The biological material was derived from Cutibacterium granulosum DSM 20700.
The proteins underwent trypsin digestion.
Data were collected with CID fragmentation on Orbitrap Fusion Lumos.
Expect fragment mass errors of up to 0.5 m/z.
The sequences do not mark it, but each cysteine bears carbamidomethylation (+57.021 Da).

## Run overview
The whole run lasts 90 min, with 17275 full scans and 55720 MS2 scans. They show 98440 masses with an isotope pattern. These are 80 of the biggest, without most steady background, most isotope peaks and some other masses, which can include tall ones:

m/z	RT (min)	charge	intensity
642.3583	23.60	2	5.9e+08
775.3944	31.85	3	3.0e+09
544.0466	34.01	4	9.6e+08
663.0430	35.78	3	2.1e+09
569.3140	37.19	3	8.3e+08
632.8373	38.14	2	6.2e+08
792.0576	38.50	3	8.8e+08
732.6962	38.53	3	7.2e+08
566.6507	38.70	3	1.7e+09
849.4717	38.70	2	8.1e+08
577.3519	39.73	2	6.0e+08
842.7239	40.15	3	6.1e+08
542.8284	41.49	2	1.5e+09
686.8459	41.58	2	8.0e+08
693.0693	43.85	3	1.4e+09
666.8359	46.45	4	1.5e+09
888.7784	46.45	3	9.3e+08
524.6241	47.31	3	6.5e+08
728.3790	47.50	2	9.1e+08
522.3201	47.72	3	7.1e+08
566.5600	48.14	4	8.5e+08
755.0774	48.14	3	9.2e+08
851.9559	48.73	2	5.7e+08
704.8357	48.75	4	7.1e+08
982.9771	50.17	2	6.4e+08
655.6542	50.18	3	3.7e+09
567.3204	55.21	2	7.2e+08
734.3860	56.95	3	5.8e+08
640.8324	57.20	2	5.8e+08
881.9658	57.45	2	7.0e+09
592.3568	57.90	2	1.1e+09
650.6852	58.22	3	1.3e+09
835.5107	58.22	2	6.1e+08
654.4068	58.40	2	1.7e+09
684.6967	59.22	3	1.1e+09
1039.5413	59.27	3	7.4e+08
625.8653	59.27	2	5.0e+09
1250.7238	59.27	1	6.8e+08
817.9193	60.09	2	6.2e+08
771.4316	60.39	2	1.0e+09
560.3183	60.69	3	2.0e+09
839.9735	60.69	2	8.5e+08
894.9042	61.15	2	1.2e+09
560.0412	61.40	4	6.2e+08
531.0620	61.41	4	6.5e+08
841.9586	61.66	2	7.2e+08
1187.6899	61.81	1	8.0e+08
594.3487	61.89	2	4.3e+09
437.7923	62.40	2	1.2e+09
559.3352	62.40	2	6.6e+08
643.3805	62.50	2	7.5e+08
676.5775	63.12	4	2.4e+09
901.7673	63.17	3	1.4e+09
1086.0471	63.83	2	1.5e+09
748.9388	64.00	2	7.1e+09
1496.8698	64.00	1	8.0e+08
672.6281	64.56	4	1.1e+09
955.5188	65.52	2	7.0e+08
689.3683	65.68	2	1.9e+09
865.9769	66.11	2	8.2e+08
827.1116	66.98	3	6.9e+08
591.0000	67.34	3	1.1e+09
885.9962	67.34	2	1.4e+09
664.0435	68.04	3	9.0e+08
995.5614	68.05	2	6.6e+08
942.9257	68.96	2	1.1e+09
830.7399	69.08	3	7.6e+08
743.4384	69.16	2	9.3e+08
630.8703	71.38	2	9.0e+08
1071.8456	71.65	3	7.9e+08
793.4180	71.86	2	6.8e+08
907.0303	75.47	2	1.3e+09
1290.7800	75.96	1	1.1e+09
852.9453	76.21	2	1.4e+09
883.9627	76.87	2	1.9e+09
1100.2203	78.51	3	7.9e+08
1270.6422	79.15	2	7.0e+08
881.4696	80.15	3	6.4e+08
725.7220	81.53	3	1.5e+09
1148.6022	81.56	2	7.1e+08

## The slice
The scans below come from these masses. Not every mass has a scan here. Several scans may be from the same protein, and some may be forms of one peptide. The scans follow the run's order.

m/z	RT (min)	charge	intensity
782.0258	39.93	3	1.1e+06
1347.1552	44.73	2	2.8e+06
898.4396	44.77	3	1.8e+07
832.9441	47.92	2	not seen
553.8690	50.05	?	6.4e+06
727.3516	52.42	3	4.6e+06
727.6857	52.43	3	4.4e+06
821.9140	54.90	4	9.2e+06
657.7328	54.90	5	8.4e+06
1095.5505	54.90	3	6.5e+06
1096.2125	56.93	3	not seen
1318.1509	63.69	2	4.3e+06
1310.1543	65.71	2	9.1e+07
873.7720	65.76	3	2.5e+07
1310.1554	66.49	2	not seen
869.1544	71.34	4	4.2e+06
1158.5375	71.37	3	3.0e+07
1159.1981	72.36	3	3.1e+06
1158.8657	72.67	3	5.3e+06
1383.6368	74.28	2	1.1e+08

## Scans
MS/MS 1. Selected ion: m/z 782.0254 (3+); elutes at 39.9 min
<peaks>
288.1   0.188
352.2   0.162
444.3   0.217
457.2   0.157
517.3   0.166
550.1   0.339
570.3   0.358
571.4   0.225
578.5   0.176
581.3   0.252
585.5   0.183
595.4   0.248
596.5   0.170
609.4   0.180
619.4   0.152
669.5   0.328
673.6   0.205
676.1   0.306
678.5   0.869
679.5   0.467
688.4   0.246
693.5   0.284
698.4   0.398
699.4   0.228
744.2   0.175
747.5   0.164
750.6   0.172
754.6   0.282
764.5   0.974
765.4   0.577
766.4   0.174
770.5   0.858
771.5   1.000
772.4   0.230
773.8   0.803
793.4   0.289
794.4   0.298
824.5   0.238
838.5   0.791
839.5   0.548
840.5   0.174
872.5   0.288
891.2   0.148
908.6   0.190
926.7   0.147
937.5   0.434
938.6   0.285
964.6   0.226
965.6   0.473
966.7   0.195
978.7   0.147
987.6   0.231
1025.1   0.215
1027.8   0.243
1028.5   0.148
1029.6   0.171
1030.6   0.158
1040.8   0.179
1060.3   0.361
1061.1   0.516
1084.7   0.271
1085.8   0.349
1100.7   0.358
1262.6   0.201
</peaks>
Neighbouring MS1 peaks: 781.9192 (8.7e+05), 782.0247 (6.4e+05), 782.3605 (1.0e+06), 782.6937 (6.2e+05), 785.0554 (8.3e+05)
Interpreted peaks: y2 +IR (288.1), y4 +GV (444.3), y5 +H (581.3), y6 +P (678.5), y7 +C (838.5), y8 +V (937.5), y9 +F (1084.7), y10++ +A (578.5), y13++ +GNC (744.2), y18++ (1060.3), b4 (457.2), b5 +I (570.3), b6 +Q (698.4), b10++ (595.4), b19++ (1085.8), y6 M+1 (679.5), b6 M+1 (699.4), y7 M+1 (839.5), y8 M+1 (938.6)
Likeliest peptide: PQACIQCGNCAFVCPHGVIR
Confidence: 99%
Protein: Pyruvate-flavodoxin oxidoreductase (L860_08700, A0A9X5R0A4)

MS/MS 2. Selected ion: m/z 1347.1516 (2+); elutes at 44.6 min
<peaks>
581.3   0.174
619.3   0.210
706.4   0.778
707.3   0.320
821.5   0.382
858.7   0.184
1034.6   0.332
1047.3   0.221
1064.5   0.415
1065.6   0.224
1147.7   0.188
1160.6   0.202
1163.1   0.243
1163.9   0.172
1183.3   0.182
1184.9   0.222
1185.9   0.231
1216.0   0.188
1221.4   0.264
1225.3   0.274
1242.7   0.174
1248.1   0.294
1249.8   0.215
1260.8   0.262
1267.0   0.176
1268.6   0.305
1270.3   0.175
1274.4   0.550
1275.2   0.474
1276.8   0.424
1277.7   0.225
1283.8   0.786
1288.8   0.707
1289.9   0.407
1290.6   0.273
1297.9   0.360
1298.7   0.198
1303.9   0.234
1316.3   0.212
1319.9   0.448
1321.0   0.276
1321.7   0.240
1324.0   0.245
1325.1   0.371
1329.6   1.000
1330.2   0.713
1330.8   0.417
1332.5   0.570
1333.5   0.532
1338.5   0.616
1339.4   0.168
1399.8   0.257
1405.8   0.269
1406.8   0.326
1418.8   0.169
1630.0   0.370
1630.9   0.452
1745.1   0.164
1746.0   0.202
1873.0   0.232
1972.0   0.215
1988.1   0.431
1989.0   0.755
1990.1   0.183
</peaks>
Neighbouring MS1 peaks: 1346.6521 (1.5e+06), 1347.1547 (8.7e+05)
Interpreted peaks: y6 (706.4), y7 +D (821.5), y11 (1288.8), y14 +LVE (1630.0), y15 +D (1745.1), y21++ (1184.9), y23++ +PE (1297.9), b10 (1064.5), b12 +LV (1276.8), b13 +E (1405.8), b17 (1873.0), b18 +D (1988.1), b23++ (1274.4), y12-H2O (1399.8), b11-NH3 (1160.6), precursor-H2O++ (1338.5), y6 M+1 (707.3), b10 M+1 (1065.6), b12 M+1 (1277.7), y11 M+1 (1289.9), y14 M+1 (1630.9), y15 M+1 (1746.0)
Likeliest peptide: VPESVDANHDLVEPVRDDSPEFVK
Confidence: 90%
Protein: Pyruvate-flavodoxin oxidoreductase (L860_08700, A0A9X5R0A4)

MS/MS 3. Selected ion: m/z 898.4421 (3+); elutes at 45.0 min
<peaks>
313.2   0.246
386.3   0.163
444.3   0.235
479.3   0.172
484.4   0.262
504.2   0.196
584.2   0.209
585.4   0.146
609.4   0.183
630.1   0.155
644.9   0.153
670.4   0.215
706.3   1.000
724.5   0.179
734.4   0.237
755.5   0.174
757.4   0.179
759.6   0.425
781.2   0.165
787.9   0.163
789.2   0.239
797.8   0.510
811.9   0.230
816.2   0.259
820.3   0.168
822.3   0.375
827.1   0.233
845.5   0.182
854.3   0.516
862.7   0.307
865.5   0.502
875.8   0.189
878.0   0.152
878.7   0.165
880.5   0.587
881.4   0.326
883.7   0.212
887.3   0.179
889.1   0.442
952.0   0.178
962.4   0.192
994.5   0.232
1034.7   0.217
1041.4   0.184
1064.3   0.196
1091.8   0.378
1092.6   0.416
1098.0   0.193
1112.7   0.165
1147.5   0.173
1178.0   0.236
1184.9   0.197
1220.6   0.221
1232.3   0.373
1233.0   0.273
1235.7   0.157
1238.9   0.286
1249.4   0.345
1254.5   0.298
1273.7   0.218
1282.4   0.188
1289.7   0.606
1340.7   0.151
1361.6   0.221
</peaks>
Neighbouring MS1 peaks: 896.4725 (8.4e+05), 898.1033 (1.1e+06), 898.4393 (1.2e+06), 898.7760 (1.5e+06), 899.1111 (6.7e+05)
The same neutral mass as scan 2, in a different charge state and at about the same time. The peaks in common include scan 2's b10, y6 and y21++.
Interpreted peaks: y6 (706.3), y9 +RDD (1092.6), y11++ +PV (644.9), y19++ (1091.8), y21++ +SV (1184.9), y22++ +E (1249.4), y23+++ +P (865.5), b10 (1064.3), b18++ (994.5), b6-H2O (609.4), a5 (484.4), a7 (670.4)
Likeliest peptide: VPESVDANHDLVEPVRDDSPEFVK
Confidence: 90%
Protein: Pyruvate-flavodoxin oxidoreductase (L860_08700, A0A9X5R0A4)

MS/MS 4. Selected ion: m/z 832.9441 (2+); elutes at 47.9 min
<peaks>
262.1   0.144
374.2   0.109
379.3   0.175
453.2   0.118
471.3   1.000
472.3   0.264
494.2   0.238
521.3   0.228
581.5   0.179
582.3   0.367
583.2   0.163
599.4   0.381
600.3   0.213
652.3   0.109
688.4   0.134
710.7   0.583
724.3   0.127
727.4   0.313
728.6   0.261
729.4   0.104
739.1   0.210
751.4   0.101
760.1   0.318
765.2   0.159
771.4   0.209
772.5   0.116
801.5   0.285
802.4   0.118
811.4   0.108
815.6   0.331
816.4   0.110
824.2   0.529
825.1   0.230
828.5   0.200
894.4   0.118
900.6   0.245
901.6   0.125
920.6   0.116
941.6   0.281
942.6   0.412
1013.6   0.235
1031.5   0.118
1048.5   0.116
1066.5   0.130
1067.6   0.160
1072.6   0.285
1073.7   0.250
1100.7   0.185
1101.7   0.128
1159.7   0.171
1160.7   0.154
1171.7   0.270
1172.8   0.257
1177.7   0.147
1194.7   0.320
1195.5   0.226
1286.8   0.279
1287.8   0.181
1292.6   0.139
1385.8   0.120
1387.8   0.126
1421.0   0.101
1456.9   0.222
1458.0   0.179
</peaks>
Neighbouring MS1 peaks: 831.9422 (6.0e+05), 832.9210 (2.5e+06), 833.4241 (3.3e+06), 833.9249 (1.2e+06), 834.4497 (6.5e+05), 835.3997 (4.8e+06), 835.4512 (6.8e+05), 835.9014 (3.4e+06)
Interpreted peaks: y3 +QVK (374.2), y4 +F (521.3), y6 +HL (771.4), y7 +E (900.6), y8 +L (1013.6), y9 +S (1100.7), y10 +A (1171.7), y11 +D (1286.8), y12 +V (1385.8), y13 +A (1456.9), b4 (379.3), b5 +D (494.2), b7 +AS (652.3), b9 +LE (894.4), b10 +H (1031.5), b13++ +LFQ (710.7), b14++ +V (760.1), b3-H2O (262.1), precursor-H2O++ (824.2), y6 M+1 (772.5), y7 M+1 (901.6), y9 M+1 (1101.7), y11 M+1 (1287.8), y13 M+1 (1458.0)
Likeliest peptide: HAAVDASLEHLFQVK
Confidence: 99%
Protein: Pyruvate-flavodoxin oxidoreductase (L860_08700, A0A9X5R0A4)

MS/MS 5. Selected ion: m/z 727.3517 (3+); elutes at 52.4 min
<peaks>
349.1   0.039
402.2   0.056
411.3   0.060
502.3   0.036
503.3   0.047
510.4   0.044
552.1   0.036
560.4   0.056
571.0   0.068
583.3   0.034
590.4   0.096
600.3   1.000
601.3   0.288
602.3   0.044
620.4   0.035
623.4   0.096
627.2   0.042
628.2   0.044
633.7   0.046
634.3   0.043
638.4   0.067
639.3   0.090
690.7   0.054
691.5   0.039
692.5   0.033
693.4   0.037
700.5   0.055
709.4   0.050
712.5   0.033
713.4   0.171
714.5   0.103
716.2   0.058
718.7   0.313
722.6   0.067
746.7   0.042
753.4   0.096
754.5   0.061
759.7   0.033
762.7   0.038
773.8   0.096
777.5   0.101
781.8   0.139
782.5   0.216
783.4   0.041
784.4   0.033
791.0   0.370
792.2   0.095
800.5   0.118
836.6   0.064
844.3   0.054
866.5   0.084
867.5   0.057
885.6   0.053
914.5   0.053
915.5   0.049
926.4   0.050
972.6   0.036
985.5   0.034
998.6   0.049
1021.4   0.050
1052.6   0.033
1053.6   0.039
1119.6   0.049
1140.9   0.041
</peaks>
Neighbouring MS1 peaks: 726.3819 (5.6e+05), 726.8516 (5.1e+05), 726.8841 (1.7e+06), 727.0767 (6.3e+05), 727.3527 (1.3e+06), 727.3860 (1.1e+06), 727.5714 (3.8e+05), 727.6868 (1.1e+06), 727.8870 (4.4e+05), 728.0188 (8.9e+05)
Interpreted peaks: y4 (503.3), y5 +P (600.3), y6 +L (713.4), y7 +S (800.5), y8 +N (914.5), y12++ (718.7), b8 (972.6), b9 +F (1119.6), b9++ (560.4), b13++ (791.0), b13-H2O++ (781.8), y7-H2O or b13-NH3++ (782.5), y5 M+1 (601.3), y6 M+1 (714.5)
Likeliest peptide: TDQRENVEFFNSLPVNDR
Confidence: 90%
Protein: Pyruvate-flavodoxin oxidoreductase (L860_08700, A0A9X5R0A4)

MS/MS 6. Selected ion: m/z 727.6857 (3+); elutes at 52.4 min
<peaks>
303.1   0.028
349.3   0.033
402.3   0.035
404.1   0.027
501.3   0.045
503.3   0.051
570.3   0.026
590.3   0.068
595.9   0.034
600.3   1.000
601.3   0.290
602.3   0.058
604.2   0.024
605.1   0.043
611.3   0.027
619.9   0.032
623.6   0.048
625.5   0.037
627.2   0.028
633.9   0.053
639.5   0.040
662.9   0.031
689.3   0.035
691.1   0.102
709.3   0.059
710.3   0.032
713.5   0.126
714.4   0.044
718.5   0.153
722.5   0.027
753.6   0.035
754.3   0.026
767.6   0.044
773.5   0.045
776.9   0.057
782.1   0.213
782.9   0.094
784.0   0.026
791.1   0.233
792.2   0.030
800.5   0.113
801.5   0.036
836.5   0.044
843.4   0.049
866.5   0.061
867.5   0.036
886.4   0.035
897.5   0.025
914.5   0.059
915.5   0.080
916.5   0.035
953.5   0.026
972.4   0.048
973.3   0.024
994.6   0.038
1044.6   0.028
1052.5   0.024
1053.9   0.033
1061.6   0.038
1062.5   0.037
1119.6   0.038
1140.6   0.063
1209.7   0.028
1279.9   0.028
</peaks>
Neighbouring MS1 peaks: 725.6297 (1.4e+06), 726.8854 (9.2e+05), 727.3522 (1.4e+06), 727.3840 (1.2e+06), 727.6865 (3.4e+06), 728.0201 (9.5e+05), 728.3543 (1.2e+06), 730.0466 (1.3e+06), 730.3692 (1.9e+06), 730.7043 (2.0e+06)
Interpreted peaks: y3 +NDR (404.1), y4 +V (503.3), y5 +P (600.3), y6 +L (713.5), y7 +S (800.5), y8 +N (914.5), y9 +F (1061.6), b4 (501.3), b7 +ENV (843.4), b8 +E (972.4), b9 +F (1119.6), b10++ +F (633.9), b11++ +N (691.1), b13++ +SL (791.1), y8-NH3 (897.5), b13-H2O++ (782.1), y5 M+1 (601.3), y6 M+1 (714.4), y7 M+1 (801.5), b8 M+1 (973.3)
Likeliest peptide: TDQRENVEFFNSLPVNDR with an M+1 precursor
Confidence: 95%
Protein: Pyruvate-flavodoxin oxidoreductase (L860_08700, A0A9X5R0A4)

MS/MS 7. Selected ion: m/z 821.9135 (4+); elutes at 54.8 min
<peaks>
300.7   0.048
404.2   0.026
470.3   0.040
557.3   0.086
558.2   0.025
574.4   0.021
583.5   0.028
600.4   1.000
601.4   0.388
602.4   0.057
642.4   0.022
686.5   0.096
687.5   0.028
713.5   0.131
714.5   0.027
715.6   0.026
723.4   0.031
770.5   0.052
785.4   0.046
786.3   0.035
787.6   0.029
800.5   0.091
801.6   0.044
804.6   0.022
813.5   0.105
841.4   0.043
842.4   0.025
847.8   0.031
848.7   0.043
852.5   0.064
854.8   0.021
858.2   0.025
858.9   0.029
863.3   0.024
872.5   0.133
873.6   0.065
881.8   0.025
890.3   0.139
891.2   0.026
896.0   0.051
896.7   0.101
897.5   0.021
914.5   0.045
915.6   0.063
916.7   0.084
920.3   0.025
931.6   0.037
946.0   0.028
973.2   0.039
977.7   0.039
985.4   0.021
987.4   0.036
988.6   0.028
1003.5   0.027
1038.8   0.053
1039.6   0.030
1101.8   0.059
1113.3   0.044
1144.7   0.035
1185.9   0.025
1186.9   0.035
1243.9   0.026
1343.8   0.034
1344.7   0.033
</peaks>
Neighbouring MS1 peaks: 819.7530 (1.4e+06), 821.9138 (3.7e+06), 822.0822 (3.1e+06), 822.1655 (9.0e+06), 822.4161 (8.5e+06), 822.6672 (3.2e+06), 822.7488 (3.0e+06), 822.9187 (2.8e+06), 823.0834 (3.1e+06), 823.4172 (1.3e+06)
Against scan 5, the neutral mass is about 1104.59 Da heavier. Shared peaks include that scan's y5, y6, y7 and y8.
Interpreted peaks: y3 +NDR (404.2), y5 +PV (600.4), y6 +L (713.5), y7 +S (800.5), y8 +N (914.5), b9 (977.7), y8-H2O (896.7), y5 M+1 (601.4), y6 M+1 (714.5), y7 M+1 (801.6)
Likeliest peptide: AINLAEHLDKTDQRENVEFFNSLPVNDR
Confidence: 90%
Protein: Pyruvate-flavodoxin oxidoreductase (L860_08700, A0A9X5R0A4)

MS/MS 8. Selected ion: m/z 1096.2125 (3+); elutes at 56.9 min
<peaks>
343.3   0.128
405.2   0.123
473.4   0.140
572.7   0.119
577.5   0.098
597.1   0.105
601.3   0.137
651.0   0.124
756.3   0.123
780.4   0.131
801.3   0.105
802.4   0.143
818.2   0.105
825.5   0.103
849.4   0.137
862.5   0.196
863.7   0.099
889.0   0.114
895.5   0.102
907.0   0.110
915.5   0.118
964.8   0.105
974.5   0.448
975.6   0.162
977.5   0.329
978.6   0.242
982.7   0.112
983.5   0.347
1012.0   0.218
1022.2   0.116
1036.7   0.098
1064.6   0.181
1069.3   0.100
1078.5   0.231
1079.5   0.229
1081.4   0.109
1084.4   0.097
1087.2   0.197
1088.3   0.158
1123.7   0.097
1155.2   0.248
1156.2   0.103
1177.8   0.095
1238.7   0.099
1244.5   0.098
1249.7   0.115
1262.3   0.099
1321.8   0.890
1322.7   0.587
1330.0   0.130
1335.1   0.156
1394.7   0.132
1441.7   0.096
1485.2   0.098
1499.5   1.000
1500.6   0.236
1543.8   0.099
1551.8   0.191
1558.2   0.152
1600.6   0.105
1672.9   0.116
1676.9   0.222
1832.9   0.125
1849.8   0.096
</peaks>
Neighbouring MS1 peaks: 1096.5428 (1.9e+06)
Interpreted peaks: y3 +N[Deamidated]DR (405.2), y5 +PV (601.3), y7 +SL (801.3), y8 +N (915.5), y13 (1551.8), y19++ (1155.2), b8 (862.5), b9 +D (977.5), b12 +KTD (1321.8), b17++ (974.5), y25-H2O++ (1485.2), b8 M+1 (863.7), b9 M+1 (978.6), b12 M+1 (1322.7)
Likeliest peptide: AINLAEHLDKTDQRENVEFFNSLPVN[Deamidated]DR with an M+1 precursor
Confidence: 30%
Competing matches: AINLAEHLDKTDQREN[Deamidated]VEFFNSLPVN[Deamidated]DR [30%]; AINLAEHLDKTDQRENVEFFN[Deamidated]SLPVN[Deamidated]DR [5%]; AINLAEHLDKTDQR[Deamidated]ENVEFFNSLPVN[Deamidated]DR [5%]; something unlisted [30%]
Protein: Pyruvate-flavodoxin oxidoreductase (L860_08700, A0A9X5R0A4), if the peptide is right

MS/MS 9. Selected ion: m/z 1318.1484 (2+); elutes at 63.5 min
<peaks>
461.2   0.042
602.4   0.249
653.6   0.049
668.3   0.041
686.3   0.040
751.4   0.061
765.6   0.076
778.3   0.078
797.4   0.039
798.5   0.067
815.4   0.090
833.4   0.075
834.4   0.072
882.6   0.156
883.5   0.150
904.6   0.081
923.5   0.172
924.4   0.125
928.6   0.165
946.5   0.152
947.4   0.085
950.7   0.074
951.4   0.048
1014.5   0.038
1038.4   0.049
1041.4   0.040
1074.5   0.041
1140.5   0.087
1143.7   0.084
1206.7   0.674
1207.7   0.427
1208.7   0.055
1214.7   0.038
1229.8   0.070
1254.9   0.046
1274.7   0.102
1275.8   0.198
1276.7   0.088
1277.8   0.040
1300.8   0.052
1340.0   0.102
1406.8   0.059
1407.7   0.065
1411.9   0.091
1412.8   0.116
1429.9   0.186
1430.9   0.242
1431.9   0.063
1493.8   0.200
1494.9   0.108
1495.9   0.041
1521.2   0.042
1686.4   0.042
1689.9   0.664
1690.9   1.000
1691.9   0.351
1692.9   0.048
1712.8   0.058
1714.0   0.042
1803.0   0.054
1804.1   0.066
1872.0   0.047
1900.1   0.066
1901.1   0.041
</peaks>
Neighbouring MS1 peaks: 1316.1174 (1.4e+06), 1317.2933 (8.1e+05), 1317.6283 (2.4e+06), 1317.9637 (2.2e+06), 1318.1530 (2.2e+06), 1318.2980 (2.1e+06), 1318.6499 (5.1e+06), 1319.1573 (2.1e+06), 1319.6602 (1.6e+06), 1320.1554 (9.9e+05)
Interpreted peaks: y6 (602.4), y7 +Y (765.6), y9 +GT (923.5), y10 +D (1038.4), y12 +PA (1206.7), y14 +SL (1406.8), y15 +S (1493.8), y17 +PV (1689.9), y18 +L (1803.0), b8 (833.4), b9 +L (946.5), b12 +PVS (1229.8), b14 +SL (1429.9), b17 +PAD (1712.8), b8-H2O (815.4), b9-H2O (928.6), b14-H2O (1411.9), y9 M+1 (924.4), b9 M+1 (947.4), y12 M+1 (1207.7), y14 M+1 (1407.7), y15 M+1 (1494.9), b17 M+1 (1714.0), y18 M+1 (1804.1)
Likeliest peptide: M[Oxidation]ITGEGDLLPVSSLPADGTYPAGTTR
Confidence: 90%
Protein: Pyruvate-flavodoxin oxidoreductase (L860_08700, A0A9X5R0A4)

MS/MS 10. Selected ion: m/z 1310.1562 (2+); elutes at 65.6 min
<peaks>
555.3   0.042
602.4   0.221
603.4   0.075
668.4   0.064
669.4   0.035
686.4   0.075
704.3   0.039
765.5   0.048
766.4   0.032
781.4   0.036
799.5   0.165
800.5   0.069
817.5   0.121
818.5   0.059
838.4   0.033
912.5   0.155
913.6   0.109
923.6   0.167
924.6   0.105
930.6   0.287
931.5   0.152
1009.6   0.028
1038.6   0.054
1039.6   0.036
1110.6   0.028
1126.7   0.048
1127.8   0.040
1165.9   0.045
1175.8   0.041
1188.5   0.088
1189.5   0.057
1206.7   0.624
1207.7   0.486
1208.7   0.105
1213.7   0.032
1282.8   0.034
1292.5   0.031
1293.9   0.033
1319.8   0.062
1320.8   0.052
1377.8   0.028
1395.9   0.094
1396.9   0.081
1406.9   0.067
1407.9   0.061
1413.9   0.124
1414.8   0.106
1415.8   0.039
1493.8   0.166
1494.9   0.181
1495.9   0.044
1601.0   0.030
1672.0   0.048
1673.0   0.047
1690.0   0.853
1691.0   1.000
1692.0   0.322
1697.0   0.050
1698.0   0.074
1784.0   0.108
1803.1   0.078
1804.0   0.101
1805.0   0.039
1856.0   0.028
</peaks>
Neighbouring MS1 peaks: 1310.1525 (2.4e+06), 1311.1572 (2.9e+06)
Relative to scan 9, the neutral mass is about 15.98 Da lighter. Shared peaks include scan 9's y7, y9, y10, y12, y14, y15, y17 and y18. Shifted by that mass: scan 9's b8 to 817.5, b9 to 930.6, b12 to 1213.7, b14 to 1413.9, b17 to 1697.0.
Interpreted peaks: y6 (602.4), y7 +Y (765.5), y9 +GT (923.6), y10 +D (1038.6), y12 +PA (1206.7), y13 +L (1319.8), y14 +S (1406.9), y15 +S (1493.8), y17 +PV (1690.0), y18 +L (1803.1), y24++ (1188.5), b7 (704.3), b8 +L (817.5), b9 +L (930.6), b11 +PV (1126.7), b12 +S (1213.7), b14 +SL (1413.9), b17 +PAD (1697.0), y17-H2O (1672.0), b7-H2O (686.4), b8-H2O (799.5), b9-H2O (912.5), b10-H2O (1009.6), b13-H2O (1282.8), b14-H2O (1395.9), y6 M+1 (603.4), b8 M+1 (818.5), b9-H2O M+1 (913.6), y9 M+1 (924.6), b9 M+1 (931.5), y10 M+1 (1039.6), b11 M+1 (1127.8), y12 M+1 (1207.7), y13 M+1 (1320.8), b14-H2O M+1 (1396.9), y14 M+1 (1407.9), b14 M+1 (1414.8), y15 M+1 (1494.9), y17 M+1 (1691.0), y18 M+1 (1804.0)
Likeliest peptide: MITGEGDLLPVSSLPADGTYPAGTTR
Confidence: 90%
Protein: Pyruvate-flavodoxin oxidoreductase (L860_08700, A0A9X5R0A4)

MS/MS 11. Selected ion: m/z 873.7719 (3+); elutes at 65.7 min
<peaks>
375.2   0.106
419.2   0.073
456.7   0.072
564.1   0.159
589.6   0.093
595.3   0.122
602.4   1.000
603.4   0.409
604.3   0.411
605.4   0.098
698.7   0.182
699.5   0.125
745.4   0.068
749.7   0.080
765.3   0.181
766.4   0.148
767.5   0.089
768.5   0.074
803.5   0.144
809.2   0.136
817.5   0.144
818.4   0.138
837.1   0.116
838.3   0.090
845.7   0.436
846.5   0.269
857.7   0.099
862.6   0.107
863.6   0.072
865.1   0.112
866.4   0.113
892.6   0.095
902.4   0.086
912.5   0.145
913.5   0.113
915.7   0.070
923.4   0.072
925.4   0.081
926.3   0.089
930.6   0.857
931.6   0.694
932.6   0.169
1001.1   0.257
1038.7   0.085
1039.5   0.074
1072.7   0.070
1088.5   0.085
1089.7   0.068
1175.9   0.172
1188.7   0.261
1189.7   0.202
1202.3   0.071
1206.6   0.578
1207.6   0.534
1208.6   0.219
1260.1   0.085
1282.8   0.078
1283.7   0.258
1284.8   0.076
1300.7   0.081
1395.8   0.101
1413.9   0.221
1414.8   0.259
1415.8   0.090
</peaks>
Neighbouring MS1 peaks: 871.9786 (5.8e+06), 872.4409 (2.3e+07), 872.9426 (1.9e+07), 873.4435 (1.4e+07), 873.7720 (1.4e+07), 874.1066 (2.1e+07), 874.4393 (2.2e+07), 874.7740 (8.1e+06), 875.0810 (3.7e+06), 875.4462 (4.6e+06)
Same neutral mass as scan 10, at another charge and at about the same time. Shared peaks include scan 10's b8, b9, b14, y6, y7, y9 and y12.
Interpreted peaks: y6 (602.4), y7 +Y (765.3), y8 +T (866.4), y9 +G (923.4), y12 +PAD (1206.6), y17++ (845.7), b8 (817.5), b9 +L (930.6), b13 (1300.7), b14 +L (1413.9), b9-H2O (912.5), b13-H2O (1282.8), b14-H2O (1395.8), b14-H2O++ (698.7), y18++ or a9 (902.4), y6 M+1 (603.4), y12 M+1 (1207.6)
Likeliest peptide: MITGEGDLLPVSSLPADGTYPAGTTR
Confidence: 90%
Protein: Pyruvate-flavodoxin oxidoreductase (L860_08700, A0A9X5R0A4)

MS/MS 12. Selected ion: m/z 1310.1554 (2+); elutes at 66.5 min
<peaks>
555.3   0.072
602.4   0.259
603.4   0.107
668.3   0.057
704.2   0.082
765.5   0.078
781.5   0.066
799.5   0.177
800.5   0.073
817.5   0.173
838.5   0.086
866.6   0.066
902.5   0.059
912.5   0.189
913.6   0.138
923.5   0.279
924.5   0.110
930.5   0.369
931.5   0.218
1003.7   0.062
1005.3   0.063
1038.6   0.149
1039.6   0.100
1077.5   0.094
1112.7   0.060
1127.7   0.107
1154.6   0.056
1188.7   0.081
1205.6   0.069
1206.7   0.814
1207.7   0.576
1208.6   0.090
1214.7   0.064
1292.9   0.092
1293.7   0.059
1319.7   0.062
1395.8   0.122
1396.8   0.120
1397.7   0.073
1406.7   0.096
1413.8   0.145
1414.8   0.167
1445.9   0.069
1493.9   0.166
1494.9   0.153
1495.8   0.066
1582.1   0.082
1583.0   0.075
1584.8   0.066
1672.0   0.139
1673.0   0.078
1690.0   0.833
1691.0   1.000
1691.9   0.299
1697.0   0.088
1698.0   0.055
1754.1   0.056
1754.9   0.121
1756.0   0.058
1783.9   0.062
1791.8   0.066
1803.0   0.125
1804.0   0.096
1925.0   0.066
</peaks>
The same precursor as scan 10. Shared peaks include scan 10's y9, y10, y12, y13, y14, y15, y17 and y18.
Interpreted peaks: y6 (602.4), y7 +Y (765.5), y8 +T (866.6), y9 +G (923.5), y10 +D (1038.6), y12 +PA (1206.7), y13 +L (1319.7), y14 +S (1406.7), y15 +S (1493.9), y17 +PV (1690.0), y18 +L (1803.0), b8 (817.5), b9 +L (930.5), b14 (1413.8), b17 +PAD (1697.0), b18 +G (1754.1), b8-H2O (799.5), b9-H2O (912.5), b14-H2O (1395.8), a9 (902.5), b7 or y14++ (704.2), y6 M+1 (603.4), b9-H2O M+1 (913.6), y9 M+1 (924.5), b9 M+1 (931.5), y10 M+1 (1039.6), y12 M+1 (1207.7), b14-H2O M+1 (1396.8), y15 M+1 (1494.9), y17 M+1 (1691.0), b17 M+1 (1698.0), y18 M+1 (1804.0)
Likeliest peptide: MITGEGDLLPVSSLPADGTYPAGTTR
Confidence: 90%
Protein: Pyruvate-flavodoxin oxidoreductase (L860_08700, A0A9X5R0A4)

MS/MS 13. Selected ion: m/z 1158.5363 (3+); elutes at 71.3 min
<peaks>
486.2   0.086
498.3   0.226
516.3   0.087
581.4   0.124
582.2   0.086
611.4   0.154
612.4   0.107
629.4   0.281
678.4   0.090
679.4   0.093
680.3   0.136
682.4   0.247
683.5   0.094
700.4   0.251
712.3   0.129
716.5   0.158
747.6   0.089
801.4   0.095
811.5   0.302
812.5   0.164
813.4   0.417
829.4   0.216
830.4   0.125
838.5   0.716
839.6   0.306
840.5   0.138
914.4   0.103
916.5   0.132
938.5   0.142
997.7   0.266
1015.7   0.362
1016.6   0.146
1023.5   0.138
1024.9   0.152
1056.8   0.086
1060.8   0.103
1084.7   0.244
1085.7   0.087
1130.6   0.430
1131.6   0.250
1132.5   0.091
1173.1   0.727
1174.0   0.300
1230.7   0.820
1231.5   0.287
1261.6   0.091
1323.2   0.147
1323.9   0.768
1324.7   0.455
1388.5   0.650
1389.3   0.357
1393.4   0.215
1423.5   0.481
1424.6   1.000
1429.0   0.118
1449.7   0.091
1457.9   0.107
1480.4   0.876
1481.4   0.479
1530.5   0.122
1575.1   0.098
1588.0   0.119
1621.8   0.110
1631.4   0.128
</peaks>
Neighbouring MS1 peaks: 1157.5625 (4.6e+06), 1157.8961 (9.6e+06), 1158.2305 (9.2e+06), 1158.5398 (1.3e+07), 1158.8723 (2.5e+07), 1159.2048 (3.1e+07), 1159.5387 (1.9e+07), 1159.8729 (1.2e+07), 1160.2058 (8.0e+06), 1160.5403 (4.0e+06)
Compared with scan 1, the neutral mass is about 1129.53 Da heavier. The peaks in common include that scan's y5, y6, y7 and y9.
Interpreted peaks: y5 (581.4), y6 +P (678.4), y7 +C (838.5), y9 +FV (1084.7), y17++ (1024.9), y22++ (1323.2), y24++ +AE (1423.5), b5 (516.3), b6 +I (629.4), b7 +A (700.4), b8 +E (829.4), b9 +W (1015.7), b10 +D (1130.6), b16++ (914.4), b5-H2O (498.3), b6-H2O (611.4), b7-H2O (682.4), b8-H2O (811.5), b9-H2O (997.7), b7-H2O M+1 (683.5), b8-H2O M+1 (812.5), b8 M+1 (830.4), y7 M+1 (839.6), b9 M+1 (1016.6), y9 M+1 (1085.7), b10 M+1 (1131.6)
Likeliest peptide: TLSDVIAEWDPQACIQCGNCAFVCPHGVIR
Confidence: 90%
Protein: Pyruvate-flavodoxin oxidoreductase (L860_08700, A0A9X5R0A4)

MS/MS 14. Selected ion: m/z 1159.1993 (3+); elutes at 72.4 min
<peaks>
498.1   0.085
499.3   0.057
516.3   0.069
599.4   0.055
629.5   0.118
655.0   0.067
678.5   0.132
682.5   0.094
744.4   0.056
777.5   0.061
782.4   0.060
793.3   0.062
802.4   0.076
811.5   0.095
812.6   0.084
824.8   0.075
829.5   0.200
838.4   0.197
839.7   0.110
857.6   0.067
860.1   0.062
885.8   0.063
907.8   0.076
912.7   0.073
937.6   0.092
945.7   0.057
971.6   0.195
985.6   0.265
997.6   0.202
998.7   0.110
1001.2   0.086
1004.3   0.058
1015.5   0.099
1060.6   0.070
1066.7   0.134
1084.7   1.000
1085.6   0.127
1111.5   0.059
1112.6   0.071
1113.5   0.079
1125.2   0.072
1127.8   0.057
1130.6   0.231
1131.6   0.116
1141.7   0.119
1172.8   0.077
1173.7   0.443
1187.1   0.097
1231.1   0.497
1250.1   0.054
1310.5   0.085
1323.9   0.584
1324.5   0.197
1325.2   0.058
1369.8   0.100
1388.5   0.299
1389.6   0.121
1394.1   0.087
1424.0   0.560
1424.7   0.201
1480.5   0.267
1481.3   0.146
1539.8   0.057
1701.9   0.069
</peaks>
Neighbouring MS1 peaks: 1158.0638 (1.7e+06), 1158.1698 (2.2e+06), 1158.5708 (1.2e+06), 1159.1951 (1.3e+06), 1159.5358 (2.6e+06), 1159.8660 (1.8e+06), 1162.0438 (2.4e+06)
Interpreted peaks: y6 (678.5), y7 +C (838.4), y8 +V (937.6), y9 +F (1084.7), y13++ (744.4), y16++ +IQ[Deamidated]C (945.7), y19++ +QAC (1125.2), y20++ +P (1173.7), y21++ +D (1231.1), y22++ +W (1323.9), y23++ +E (1388.5), y24++ +A (1424.0), b5 (516.3), b6 +I (629.5), b8 +AE (829.5), b9 +W (1015.5), b10 +D (1130.6), y9-H2O (1066.7), b7-H2O (682.5), b8-H2O (811.5), b9-H2O (997.6), b10-H2O (1112.6), b9-H2O M+1 (998.7), y9 M+1 (1085.6), b10 M+1 (1131.6)
Likeliest peptide: TLSDVIAEWDPQACIQ[Deamidated]CGN[Deamidated]CAFVCPHGVIR
Confidence: 50%
Competing matches: TLSDVIAEWDPQ[Deamidated]ACIQCGN[Deamidated]CAFVCPHGVIR [30%]; something unlisted [20%]
Protein: Pyruvate-flavodoxin oxidoreductase (L860_08700, A0A9X5R0A4), if the peptide is right

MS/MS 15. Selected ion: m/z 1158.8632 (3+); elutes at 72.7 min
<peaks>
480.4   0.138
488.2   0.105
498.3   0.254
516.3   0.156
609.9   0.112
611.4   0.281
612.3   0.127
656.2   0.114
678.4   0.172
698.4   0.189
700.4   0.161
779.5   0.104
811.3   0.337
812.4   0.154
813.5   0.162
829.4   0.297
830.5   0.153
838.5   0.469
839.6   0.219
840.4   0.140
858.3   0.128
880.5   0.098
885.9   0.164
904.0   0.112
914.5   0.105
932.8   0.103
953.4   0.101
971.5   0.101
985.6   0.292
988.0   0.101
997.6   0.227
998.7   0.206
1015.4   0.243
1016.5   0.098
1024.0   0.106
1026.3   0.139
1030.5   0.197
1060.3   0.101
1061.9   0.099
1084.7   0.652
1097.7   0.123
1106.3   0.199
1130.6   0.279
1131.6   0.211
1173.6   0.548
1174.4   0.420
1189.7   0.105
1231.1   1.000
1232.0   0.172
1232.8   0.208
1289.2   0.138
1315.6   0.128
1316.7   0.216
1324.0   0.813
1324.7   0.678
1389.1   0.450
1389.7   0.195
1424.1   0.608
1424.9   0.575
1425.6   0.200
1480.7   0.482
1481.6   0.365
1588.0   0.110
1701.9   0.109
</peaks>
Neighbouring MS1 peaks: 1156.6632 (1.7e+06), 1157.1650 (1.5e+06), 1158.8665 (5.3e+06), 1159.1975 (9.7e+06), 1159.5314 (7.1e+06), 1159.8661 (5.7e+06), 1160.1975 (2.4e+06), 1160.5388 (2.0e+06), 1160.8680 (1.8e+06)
Interpreted peaks: y6 (678.4), y7 +C (838.5), y9 +FV (1084.7), y11 +CA (1315.6), y22++ (1324.0), y24++ +AE (1424.1), b5 (516.3), b7 +IA (700.4), b8 +E (829.4), b9 +W (1015.4), b10 +D (1130.6), b16++ (914.5), b5-H2O (498.3), b6-H2O (611.4), b8-H2O (811.3), b9-H2O (997.6), b17-H2O++ (985.6), b6-H2O M+1 (612.3), b8-H2O M+1 (812.4), b8 M+1 (830.5), y7 M+1 (839.6), b9 M+1 (1016.5), b10 M+1 (1131.6)
Likeliest peptide: TLSDVIAEWDPQACIQCGN[Deamidated]CAFVCPHGVIR
Confidence: 25%
Competing matches: TLSDVIAEWDPQACIQ[Deamidated]CGNCAFVCPHGVIR [5%]; TLSDVIAEWDPQ[Deamidated]ACIQCGNCAFVCPHGVIR [5%]; something unlisted [65%]
Protein: Pyruvate-flavodoxin oxidoreductase (L860_08700, A0A9X5R0A4), if the peptide is right

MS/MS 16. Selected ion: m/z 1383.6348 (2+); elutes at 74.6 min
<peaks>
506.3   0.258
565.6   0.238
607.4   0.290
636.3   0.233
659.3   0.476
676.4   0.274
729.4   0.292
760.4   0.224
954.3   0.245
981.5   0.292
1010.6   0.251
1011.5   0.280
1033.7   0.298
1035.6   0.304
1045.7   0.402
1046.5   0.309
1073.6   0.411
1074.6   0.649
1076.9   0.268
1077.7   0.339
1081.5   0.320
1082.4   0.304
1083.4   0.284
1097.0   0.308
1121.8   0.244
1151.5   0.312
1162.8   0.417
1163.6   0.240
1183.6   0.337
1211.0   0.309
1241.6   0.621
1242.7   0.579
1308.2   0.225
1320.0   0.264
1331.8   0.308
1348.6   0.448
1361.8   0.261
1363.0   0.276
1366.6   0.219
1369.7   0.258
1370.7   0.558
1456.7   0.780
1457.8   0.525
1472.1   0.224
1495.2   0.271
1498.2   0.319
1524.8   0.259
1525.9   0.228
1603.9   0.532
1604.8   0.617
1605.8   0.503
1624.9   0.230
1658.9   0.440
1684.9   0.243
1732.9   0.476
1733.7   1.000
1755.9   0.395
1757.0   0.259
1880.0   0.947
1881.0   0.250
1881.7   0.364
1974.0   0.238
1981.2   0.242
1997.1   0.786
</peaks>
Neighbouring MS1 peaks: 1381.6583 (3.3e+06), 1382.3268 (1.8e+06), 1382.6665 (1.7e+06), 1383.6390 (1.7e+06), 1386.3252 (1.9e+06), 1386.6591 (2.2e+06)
Interpreted peaks: y4 (506.3), y5 +T (607.4), y9 (1010.6), y10 +A (1081.5), y11 +C (1241.6), y13 +GA (1369.7), y14 +S (1456.7), y15 +F (1603.9), y16 +E (1732.9), y17 +F (1880.0), y19++ +PL (1045.7), b6 (676.4), b9 +PLF (1033.7), b10 +E (1162.8), b14 (1524.8), b15 +C (1684.9), b16 +A (1755.9), b10 M+1 (1163.6), y11 M+1 (1242.7), y14 M+1 (1457.8), b14 M+1 (1525.9), y15 M+1 (1604.8), b16 M+1 (1757.0), y17 M+1 (1881.0)
Likeliest peptide: GTQFLEPLFEFSGACAGCGETPYVK with an M+1 precursor
Confidence: 90%
Protein: Pyruvate-flavodoxin oxidoreductase (L860_08700, A0A9X5R0A4)

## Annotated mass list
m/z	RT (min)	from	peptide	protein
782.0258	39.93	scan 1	PQACIQCGNCAFVCPHGVIR	Pyruvate-flavodoxin oxidoreductase (A0A9X5R0A4)
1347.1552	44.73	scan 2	VPESVDANHDLVEPVRDDSPEFVK	Pyruvate-flavodoxin oxidoreductase (A0A9X5R0A4)
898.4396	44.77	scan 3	VPESVDANHDLVEPVRDDSPEFVK	Pyruvate-flavodoxin oxidoreductase (A0A9X5R0A4)
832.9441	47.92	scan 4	HAAVDASLEHLFQVK	Pyruvate-flavodoxin oxidoreductase (A0A9X5R0A4)
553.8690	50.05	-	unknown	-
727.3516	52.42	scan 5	TDQRENVEFFNSLPVNDR	Pyruvate-flavodoxin oxidoreductase (A0A9X5R0A4)
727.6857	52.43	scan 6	TDQRENVEFFNSLPVNDR with an M+1 precursor	Pyruvate-flavodoxin oxidoreductase (A0A9X5R0A4)
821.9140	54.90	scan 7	AINLAEHLDKTDQRENVEFFNSLPVNDR	Pyruvate-flavodoxin oxidoreductase (A0A9X5R0A4)
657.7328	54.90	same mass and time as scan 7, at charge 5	AINLAEHLDKTDQRENVEFFNSLPVNDR	Pyruvate-flavodoxin oxidoreductase (A0A9X5R0A4)
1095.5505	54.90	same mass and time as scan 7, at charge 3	AINLAEHLDKTDQRENVEFFNSLPVNDR	Pyruvate-flavodoxin oxidoreductase (A0A9X5R0A4)
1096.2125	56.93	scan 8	AINLAEHLDKTDQRENVEFFNSLPVN[Deamidated]DR with an M+1 precursor (only a guess)	Pyruvate-flavodoxin oxidoreductase (A0A9X5R0A4), if the peptide is right
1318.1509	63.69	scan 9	M[Oxidation]ITGEGDLLPVSSLPADGTYPAGTTR	Pyruvate-flavodoxin oxidoreductase (A0A9X5R0A4)
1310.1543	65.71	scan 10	MITGEGDLLPVSSLPADGTYPAGTTR	Pyruvate-flavodoxin oxidoreductase (A0A9X5R0A4)
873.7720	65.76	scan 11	MITGEGDLLPVSSLPADGTYPAGTTR	Pyruvate-flavodoxin oxidoreductase (A0A9X5R0A4)
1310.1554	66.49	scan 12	MITGEGDLLPVSSLPADGTYPAGTTR	Pyruvate-flavodoxin oxidoreductase (A0A9X5R0A4)
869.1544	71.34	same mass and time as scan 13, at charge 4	TLSDVIAEWDPQACIQCGNCAFVCPHGVIR	Pyruvate-flavodoxin oxidoreductase (A0A9X5R0A4)
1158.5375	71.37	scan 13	TLSDVIAEWDPQACIQCGNCAFVCPHGVIR	Pyruvate-flavodoxin oxidoreductase (A0A9X5R0A4)
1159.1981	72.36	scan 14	TLSDVIAEWDPQACIQ[Deamidated]CGN[Deamidated]CAFVCPHGVIR (only a guess)	Pyruvate-flavodoxin oxidoreductase (A0A9X5R0A4), if the peptide is right
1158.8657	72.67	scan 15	TLSDVIAEWDPQACIQCGN[Deamidated]CAFVCPHGVIR (only a guess)	Pyruvate-flavodoxin oxidoreductase (A0A9X5R0A4), if the peptide is right
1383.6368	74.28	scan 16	GTQFLEPLFEFSGACAGCGETPYVK with an M+1 precursor	Pyruvate-flavodoxin oxidoreductase (A0A9X5R0A4)

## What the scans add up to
- Scans 1, 2, 3, 4, 5, 6, 7, 9, 10, 11, 12, 13 and 16: 8 peptides of Pyruvate-flavodoxin oxidoreductase (L860_08700, A0A9X5R0A4). These scans cover residues 606-644, 650-675, 680-709, 771-798 and 808-832 of its 1199 residues. Scans 8, 14 and 15 may belong here too.